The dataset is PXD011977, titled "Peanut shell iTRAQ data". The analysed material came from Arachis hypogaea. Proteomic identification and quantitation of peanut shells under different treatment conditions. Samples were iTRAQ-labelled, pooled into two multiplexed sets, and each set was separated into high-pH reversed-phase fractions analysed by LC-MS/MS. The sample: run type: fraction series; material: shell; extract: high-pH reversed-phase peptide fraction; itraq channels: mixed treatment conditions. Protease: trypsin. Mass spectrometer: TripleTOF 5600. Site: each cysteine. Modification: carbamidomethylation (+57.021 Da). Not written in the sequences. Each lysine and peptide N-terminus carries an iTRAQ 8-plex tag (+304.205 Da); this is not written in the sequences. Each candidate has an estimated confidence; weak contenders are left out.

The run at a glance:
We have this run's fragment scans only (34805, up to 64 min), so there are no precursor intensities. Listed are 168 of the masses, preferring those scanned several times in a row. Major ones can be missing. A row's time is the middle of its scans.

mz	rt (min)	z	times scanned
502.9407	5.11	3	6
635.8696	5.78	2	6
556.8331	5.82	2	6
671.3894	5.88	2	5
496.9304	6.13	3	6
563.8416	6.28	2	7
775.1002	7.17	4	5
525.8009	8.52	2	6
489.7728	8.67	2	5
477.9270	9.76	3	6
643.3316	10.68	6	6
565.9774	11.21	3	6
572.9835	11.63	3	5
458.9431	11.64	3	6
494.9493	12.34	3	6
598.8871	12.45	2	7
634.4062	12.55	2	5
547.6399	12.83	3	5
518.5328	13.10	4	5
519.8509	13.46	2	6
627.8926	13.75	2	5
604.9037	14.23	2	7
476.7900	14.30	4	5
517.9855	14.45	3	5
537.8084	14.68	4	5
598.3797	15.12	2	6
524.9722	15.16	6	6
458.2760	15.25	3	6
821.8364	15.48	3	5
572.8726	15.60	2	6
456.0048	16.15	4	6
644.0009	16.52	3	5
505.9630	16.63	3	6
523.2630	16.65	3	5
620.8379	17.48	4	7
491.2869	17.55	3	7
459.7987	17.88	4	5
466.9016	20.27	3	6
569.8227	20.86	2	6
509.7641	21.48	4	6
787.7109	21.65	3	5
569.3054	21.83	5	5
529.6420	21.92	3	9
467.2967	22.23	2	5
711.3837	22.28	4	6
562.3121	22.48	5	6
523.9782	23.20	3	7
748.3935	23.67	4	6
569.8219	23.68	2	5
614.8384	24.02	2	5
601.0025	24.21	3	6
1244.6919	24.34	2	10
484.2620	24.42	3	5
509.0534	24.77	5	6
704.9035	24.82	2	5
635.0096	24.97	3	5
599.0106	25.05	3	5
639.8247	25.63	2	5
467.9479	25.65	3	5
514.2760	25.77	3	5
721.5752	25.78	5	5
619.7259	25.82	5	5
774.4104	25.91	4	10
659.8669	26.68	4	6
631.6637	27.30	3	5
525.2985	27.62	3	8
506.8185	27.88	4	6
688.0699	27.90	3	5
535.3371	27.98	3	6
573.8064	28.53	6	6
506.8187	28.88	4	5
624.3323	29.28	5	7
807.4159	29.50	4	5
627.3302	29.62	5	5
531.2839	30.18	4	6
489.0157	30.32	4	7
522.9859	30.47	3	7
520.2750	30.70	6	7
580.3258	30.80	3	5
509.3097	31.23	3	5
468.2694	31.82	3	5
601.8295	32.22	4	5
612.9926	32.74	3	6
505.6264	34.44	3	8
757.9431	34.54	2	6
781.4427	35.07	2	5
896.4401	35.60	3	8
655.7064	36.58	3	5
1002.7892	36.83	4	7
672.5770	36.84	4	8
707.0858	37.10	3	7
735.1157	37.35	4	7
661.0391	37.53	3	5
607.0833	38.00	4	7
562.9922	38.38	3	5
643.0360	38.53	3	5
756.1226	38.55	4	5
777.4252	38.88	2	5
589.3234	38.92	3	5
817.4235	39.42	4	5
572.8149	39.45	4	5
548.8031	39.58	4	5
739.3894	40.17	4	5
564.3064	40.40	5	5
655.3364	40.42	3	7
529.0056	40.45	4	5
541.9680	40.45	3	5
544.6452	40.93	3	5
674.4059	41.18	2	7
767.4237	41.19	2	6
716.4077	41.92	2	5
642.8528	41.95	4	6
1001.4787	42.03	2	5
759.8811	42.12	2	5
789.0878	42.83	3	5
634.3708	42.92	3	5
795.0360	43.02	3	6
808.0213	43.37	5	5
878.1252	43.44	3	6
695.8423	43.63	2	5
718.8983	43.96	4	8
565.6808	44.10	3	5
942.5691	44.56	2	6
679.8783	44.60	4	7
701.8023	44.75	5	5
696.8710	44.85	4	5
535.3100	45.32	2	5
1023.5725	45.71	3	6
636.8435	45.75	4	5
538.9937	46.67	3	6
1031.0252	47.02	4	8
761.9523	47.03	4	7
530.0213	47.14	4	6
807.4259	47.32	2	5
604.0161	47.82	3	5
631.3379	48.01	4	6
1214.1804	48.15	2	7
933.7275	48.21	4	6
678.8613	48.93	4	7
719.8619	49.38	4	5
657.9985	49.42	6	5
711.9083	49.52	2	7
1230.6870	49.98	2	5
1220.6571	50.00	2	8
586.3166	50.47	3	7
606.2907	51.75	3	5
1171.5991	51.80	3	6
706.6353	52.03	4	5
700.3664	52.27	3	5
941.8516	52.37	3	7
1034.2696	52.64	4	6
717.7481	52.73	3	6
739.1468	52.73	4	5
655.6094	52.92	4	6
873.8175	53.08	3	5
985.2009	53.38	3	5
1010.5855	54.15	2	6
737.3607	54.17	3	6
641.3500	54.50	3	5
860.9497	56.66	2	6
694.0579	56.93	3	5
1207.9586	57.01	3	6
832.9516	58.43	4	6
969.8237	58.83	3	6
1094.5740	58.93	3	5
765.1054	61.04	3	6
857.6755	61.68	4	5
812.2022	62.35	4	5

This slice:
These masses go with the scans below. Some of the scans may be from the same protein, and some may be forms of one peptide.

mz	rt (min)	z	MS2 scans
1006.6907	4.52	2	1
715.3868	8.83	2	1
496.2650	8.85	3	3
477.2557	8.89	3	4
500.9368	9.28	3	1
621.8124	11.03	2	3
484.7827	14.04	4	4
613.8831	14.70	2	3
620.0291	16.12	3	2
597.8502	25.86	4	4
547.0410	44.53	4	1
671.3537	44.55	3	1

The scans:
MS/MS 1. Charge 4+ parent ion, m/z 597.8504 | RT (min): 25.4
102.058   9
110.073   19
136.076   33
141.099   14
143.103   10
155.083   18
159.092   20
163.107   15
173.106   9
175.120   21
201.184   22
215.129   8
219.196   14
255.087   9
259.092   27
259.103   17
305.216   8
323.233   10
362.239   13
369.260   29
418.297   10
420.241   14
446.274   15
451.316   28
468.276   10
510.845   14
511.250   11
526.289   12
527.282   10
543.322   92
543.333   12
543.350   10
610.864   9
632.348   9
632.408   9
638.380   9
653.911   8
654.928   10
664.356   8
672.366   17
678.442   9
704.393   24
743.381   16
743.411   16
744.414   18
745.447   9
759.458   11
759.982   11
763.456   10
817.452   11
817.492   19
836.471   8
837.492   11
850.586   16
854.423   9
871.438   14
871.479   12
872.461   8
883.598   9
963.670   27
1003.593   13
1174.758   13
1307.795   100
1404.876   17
Likeliest peptide: KLIGATDPLQAEPGTIR
Confidence: 99%
Protein: Nucleoside diphosphate kinase (A0A0A6ZDS5)
Peak identities: y1 (175.120) | y4-NH3²⁺ (215.129) | b1²⁺ (369.260) | y4 (446.274) | y5-NH3 (526.289) | y5 (543.322) | y6 (672.366) | y7 (743.411) | y16-H2O²⁺ (817.452) | b2 (850.586) | y8-NH3 (854.423) | y8 (871.479) | b3 (963.670) | b6-H2O (1174.758) | b7 (1307.795) | b8 (1404.876)

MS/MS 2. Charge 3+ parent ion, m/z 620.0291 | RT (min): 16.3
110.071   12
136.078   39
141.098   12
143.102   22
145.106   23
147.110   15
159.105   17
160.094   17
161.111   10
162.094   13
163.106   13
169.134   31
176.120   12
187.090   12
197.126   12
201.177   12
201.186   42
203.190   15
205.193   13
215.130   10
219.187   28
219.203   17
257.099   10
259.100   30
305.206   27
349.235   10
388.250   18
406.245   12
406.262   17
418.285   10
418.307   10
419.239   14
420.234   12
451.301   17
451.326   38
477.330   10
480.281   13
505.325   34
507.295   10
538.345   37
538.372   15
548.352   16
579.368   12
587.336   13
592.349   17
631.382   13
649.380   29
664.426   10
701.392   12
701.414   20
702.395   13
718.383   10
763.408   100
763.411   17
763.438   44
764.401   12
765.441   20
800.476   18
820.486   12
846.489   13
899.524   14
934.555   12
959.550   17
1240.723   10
Likeliest peptide: TVSGNPVVVYSK
Confidence: 99%
Protein: Electron transporter/thiol-disulfide exchange intermediate protein (Ahy_B02g058964, B4UW61)
Peak identities: Y immonium (136.078) | b1 (406.262) | y1 (451.326) | a2 (477.330) | b2 (505.325) | y2 (538.345) | b3 (592.349) | b4-H2O (631.382) | b4 (649.380) | y3 (701.414) | b5 (763.438) | y4 (800.476) | b7 (959.550)

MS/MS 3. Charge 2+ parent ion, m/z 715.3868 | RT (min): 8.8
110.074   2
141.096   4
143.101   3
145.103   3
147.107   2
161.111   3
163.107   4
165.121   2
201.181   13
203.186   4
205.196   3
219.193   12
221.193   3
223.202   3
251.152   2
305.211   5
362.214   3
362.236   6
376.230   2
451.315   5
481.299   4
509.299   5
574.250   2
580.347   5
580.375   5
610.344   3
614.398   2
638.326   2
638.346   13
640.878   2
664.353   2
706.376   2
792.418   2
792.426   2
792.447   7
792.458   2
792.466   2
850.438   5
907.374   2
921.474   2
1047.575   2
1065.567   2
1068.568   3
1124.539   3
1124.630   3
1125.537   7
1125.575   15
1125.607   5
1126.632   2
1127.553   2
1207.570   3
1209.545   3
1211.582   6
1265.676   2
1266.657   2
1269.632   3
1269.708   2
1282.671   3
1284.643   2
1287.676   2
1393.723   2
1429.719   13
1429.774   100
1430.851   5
Likeliest peptide: GFEPDEK
Confidence: 95%
Protein: ornithine carbamoyltransferase (Ahy_B06g086135, A0A444YWV9)
Peak identities: b1 (362.236) | y1 (451.315) | a2 (481.299) | b2 (509.299) | a3 (610.344) | b3 (638.346) | parent-H2O²⁺ (706.376) | y4 (792.447) | b5 (850.438) | y5 (921.474) | y6 (1068.568) | parent (1429.774)

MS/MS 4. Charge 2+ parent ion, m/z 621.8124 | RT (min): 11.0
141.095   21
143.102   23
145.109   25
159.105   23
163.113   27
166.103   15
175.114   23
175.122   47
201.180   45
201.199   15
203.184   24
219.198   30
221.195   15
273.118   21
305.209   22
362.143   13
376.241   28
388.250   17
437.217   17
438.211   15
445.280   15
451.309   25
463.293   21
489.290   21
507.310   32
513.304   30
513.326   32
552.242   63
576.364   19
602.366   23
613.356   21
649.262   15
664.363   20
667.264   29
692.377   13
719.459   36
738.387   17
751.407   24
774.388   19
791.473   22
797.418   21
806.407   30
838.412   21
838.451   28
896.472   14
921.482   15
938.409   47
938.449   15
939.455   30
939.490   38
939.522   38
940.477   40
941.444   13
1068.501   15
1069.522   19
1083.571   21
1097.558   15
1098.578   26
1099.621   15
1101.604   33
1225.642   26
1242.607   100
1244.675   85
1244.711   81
Likeliest peptide: ASLN[Deamidated]DFDR
Confidence: 95%
Protein: Large ribosomal subunit protein eL14 domain-containing protein (Ahy_B06g080168, A0A444YH83)
Peak identities: y1 (175.122) | y2-NH3 (273.118) | tag ion (305.209) | y3 (437.217) | b2-H2O (445.280) | y4 (552.242) | b3 (576.364) | y5-H2O (649.262) | y5 (667.264) | b5 (806.407) | b7 (1068.501)

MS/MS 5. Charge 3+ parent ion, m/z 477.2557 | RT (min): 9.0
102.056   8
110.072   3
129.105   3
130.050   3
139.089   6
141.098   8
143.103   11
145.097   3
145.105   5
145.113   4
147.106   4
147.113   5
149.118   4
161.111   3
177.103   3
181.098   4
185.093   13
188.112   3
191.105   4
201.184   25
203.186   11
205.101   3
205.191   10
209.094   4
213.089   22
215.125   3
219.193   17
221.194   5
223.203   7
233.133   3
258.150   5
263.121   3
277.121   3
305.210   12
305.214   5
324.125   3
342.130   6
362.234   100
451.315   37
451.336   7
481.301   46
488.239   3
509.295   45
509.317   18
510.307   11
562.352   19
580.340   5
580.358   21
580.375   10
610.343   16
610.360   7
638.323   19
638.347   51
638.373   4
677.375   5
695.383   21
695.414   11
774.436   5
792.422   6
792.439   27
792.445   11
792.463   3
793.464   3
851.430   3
The same neutral mass as scan 3, in a different charge state and at about the same time. Shared peaks include that scan's b1, b2, b3, y1 and y4.
Likeliest peptide: GFEPDEK
Confidence: 99%
Protein: ornithine carbamoyltransferase (Ahy_B06g086135, A0A444YWV9)
Peak identities: E immonium (102.056) | tag ion (305.210) | int. EPD (342.130) | b1 (362.234) | y1 (451.315) | a2 (481.301) | b2 (509.295) | y2-H2O (562.352) | y2 (580.358) | a3 (610.343) | b3 (638.347) | y3-H2O (677.375) | y3 (695.383) | y4-H2O (774.436) | y4 (792.439)

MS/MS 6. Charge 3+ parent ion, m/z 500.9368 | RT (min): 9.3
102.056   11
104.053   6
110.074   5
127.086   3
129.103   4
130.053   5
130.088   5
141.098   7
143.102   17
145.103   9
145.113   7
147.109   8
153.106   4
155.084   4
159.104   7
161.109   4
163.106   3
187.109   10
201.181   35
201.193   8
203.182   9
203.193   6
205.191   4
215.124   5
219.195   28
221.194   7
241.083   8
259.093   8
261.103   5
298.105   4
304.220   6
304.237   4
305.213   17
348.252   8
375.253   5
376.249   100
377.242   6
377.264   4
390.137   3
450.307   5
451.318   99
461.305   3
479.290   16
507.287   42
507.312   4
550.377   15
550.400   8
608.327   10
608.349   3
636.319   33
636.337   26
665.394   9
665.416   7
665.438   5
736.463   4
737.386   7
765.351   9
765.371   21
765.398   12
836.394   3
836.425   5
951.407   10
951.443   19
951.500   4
Likeliest peptide: AMEEADVK
Confidence: 99%
Protein: Large ribosomal subunit protein eL14 domain-containing protein (Ahy_B06g080168, A0A444YH83)
Peak identities: E immonium (102.056) | M immonium (104.053) | int. EE-H2O (241.083) | int. EE (259.093) | tag ion (305.213) | a1 (348.252) | b1 (376.249) | int. MEE (390.137) | y1 (451.318) | a2 (479.290) | b2 (507.287) | y2 (550.377) | a3 (608.327) | b3 (636.337) | y3 (665.416) | y4 (736.463) | a4 (737.386) | b4 (765.371) | b5 (836.425) | b6 (951.443)

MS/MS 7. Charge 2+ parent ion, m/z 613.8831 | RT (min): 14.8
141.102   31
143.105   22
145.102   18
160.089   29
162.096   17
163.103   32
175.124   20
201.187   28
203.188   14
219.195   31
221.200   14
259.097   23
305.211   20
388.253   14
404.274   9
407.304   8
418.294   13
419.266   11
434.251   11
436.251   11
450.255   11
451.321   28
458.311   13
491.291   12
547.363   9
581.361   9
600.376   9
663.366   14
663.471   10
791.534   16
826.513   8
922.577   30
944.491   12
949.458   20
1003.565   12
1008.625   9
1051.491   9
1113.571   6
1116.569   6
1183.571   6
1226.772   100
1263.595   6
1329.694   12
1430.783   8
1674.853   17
Likeliest peptide: not identified

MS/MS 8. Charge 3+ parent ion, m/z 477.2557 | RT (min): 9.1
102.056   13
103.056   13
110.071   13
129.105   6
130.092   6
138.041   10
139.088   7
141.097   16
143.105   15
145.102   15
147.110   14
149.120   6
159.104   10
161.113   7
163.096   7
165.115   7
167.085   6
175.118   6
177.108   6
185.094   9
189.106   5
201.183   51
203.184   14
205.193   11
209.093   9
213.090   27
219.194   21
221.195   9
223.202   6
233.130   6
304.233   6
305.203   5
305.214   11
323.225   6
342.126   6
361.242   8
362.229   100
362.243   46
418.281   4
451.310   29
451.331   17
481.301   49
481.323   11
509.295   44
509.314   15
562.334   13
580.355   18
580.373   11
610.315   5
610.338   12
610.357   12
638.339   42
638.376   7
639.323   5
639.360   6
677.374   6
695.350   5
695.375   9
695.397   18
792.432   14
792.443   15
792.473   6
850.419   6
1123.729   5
Same precursor as scan 5 and at about the same time. Recurring here: scan 5's b1, b2, b3, y1, y2, y3 and y4.
Likeliest peptide: GFEPDEK
Confidence: 99%
Protein: ornithine carbamoyltransferase (Ahy_B06g086135, A0A444YWV9)
Peak identities: int. EPD (342.126) | b1 (362.229) | y1 (451.310) | a2 (481.301) | b2 (509.295) | y2-H2O (562.334) | y2 (580.355) | a3 (610.357) | b3 (638.339) | y3-H2O (677.374) | y3 (695.397) | y4 (792.443) | b5 (850.419)

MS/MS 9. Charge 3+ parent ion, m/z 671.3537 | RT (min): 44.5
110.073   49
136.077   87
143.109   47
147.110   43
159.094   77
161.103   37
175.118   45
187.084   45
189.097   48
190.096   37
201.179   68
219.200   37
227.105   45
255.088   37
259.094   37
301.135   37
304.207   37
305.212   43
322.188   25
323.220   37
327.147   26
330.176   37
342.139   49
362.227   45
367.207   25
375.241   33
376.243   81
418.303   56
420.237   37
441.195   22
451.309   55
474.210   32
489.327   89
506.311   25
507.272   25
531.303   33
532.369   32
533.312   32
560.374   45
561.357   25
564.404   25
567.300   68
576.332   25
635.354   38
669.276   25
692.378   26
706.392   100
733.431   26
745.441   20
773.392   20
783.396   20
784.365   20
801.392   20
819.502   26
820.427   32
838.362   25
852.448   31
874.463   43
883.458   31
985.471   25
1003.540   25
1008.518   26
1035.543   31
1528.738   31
Likeliest peptide: AIAQSN[Deamidated]SSEIAEALFR
Confidence: 50%
Alternative assignments: AIAQSNSSEIAEALFR with an M+1 precursor (30%); AIAQ[Deamidated]SNSSEIAEALFR (5%)
The extra dalton could be deamidation or an isotope peak.
Protein: Zinc finger ZPR1-type domain-containing protein (Ahy_A04g020243, A0A445DHB3)
Peak identities, taking the likeliest candidate: y1 (175.118) | tag ion (305.212) | y2 (322.188) | b1 (376.243) | b2 (489.327) | y4 (506.311) | a3 (532.369) | b3 (560.374) | y5 (635.354) | y6 (706.392) | y9 (1035.543)

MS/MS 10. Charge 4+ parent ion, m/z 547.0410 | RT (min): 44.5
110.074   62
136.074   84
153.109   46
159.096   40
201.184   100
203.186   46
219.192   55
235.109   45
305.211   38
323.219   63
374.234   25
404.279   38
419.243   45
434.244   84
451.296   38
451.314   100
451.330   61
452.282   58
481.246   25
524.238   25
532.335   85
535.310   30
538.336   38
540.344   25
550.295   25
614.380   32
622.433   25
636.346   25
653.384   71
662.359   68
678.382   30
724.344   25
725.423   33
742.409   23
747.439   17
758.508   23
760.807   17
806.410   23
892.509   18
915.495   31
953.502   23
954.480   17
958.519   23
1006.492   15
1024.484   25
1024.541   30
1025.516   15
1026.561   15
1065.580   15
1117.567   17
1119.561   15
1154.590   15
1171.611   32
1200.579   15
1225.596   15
Likeliest peptide: ELDGSFAFVVYDSK
Confidence: 99%
Protein: DUF3700 domain-containing protein (Ahy_A08g040233, A0A445BYK5)
Peak identities: Y immonium (136.074) | tag ion (305.211) | y1 (451.314) | y3-NH3 (636.346) | y3 (653.384) | b3 (662.359) | b5 (806.410) | y5 (915.495) | b6 (953.502) | b7 (1024.541) | b8 (1171.611)

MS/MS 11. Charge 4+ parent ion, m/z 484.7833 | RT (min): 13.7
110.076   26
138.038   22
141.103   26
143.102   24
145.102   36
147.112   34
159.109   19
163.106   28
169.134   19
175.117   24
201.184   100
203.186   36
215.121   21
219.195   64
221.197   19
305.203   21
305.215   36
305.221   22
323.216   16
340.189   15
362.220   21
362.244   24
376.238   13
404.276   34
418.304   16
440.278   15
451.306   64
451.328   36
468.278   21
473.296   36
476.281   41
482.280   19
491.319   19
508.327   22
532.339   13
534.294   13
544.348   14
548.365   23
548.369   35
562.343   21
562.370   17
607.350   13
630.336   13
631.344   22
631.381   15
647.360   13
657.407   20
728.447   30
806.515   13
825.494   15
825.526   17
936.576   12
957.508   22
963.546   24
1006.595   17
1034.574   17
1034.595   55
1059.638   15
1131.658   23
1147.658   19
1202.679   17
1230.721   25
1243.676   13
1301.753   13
Likeliest peptide: YRPLEAPVASPK
Confidence: 99%
Protein: serine--tRNA ligase (Ahy_B05g078319, A0A444Z6U9)
Peak identities: tag ion (305.215) | a1 (440.278) | b1 (468.278) | b5²⁺ (482.280) | y2 (548.369) | b2-NH3 (607.350) | b5 (963.546) | a6 (1006.595) | b6 (1034.595) | b7 (1131.658) | b8 (1230.721) | b9 (1301.753)

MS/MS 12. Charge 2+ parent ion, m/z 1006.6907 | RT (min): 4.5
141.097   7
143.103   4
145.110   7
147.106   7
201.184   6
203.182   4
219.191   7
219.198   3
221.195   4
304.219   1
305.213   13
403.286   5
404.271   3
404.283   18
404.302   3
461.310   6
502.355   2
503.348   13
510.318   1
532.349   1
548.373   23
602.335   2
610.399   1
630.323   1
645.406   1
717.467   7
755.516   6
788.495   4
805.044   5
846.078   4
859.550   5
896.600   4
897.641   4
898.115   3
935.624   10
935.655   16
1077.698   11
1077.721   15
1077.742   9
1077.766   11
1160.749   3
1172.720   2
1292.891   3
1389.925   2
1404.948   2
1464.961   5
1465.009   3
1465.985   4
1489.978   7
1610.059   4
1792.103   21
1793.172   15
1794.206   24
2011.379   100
Likeliest peptide: VVKPKPK
Confidence: 95%
Protein: Photosystem II 22 kDa protein, chloroplastic (Ahy_Scaffold5g107771, A0A444WQ52)
Peak identities: tag ion (305.213) | b1 (404.283) | b2 (503.348) | y2 (548.373) | y5²⁺ (755.516) | y6²⁺ (805.044) | b3 (935.655) | y4 (1077.721) | b5 (1465.009)

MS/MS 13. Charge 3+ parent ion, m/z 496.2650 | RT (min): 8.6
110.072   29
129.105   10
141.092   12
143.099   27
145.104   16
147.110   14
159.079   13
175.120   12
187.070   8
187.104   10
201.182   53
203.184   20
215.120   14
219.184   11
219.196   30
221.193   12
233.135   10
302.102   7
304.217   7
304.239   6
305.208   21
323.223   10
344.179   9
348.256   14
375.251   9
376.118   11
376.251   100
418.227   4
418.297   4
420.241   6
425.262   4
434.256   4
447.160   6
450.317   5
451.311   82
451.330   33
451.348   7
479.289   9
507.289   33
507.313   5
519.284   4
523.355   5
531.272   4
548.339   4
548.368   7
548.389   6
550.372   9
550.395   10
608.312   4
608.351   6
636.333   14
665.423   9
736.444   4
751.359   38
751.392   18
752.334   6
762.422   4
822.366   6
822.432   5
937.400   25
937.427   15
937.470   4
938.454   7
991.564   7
Likeliest peptide: AMEDADVK
Confidence: 99%
Protein: a variant or close relative of Large ribosomal subunit protein eL14 domain-containing protein (Ahy_B06g080168, A0A444YH83)
Peak identities: a1 (348.256) | int. MED (376.118) | b1 (376.251) | y1 (451.311) | a2 (479.289) | b2 (507.289) | y2 (550.395) | b3 (636.333) | y3 (665.423) | y4 (736.444) | b4 (751.359) | b6 (937.427)

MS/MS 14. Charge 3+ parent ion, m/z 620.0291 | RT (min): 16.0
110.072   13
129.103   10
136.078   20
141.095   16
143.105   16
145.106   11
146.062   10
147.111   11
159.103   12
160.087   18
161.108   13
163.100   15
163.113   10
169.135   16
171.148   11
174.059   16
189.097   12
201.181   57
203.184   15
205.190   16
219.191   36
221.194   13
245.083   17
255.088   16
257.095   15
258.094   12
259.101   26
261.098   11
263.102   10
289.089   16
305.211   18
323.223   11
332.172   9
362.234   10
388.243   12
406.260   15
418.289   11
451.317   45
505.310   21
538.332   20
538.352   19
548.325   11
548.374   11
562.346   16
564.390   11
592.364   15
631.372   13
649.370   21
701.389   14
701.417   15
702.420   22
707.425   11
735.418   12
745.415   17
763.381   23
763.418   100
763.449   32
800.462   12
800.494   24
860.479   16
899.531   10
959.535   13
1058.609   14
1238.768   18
The same precursor as scan 2 and at about the same time. Shared peaks include scan 2's b1, b4, b7, y1, y2, y3 and y4.
Likeliest peptide: TVSGNPVVVYSK
Confidence: 99%
Protein: Electron transporter/thiol-disulfide exchange intermediate protein (Ahy_B02g058964, B4UW61)
Peak identities: Y immonium (136.078) | int. SGN (259.101) | tag ion (305.211) | b1 (406.260) | y1 (451.317) | y2 (538.352) | b3 (592.364) | b4-H2O (631.372) | b4 (649.370) | y3 (701.417) | b5-H2O (745.415) | b5 (763.418) | y4 (800.494) | b6 (860.479) | b7 (959.535) | b8 (1058.609)

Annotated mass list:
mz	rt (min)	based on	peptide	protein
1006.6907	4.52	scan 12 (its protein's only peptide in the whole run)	VVKPKPK	Photosystem II 22 kDa protein, chloroplastic (A0A444WQ52) (rests on one peptide)
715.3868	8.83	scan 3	GFEPDEK	ornithine carbamoyltransferase (A0A444YWV9)
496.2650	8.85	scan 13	AMEDADVK	a variant or close relative of Large ribosomal subunit protein eL14 domain-containing protein (A0A444YH83)
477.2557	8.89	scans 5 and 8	GFEPDEK	ornithine carbamoyltransferase (A0A444YWV9)
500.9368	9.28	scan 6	AMEEADVK	Large ribosomal subunit protein eL14 domain-containing protein (A0A444YH83)
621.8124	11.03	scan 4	ASLN[Deamidated]DFDR	Large ribosomal subunit protein eL14 domain-containing protein (A0A444YH83)
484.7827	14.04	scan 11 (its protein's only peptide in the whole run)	YRPLEAPVASPK	serine--tRNA ligase (A0A444Z6U9) (rests on one peptide)
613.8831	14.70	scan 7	unknown	-
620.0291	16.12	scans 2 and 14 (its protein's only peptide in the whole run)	TVSGNPVVVYSK	Electron transporter/thiol-disulfide exchange intermediate protein (B4UW61) (rests on one peptide)
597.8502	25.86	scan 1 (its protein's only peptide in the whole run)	KLIGATDPLQAEPGTIR	Nucleoside diphosphate kinase (A0A0A6ZDS5) (rests on one peptide)
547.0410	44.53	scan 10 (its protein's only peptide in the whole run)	ELDGSFAFVVYDSK	DUF3700 domain-containing protein (A0A445BYK5) (rests on one peptide)
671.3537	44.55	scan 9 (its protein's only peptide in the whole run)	AIAQSN[Deamidated]SSEIAEALFR (uncertain)	Zinc finger ZPR1-type domain-containing protein (A0A445DHB3) (rests on one peptide)

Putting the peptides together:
- Scans 4, 6 and 13: 3 peptides of Large ribosomal subunit protein eL14 domain-containing protein (Ahy_B06g080168, A0A444YH83) or of its close relatives.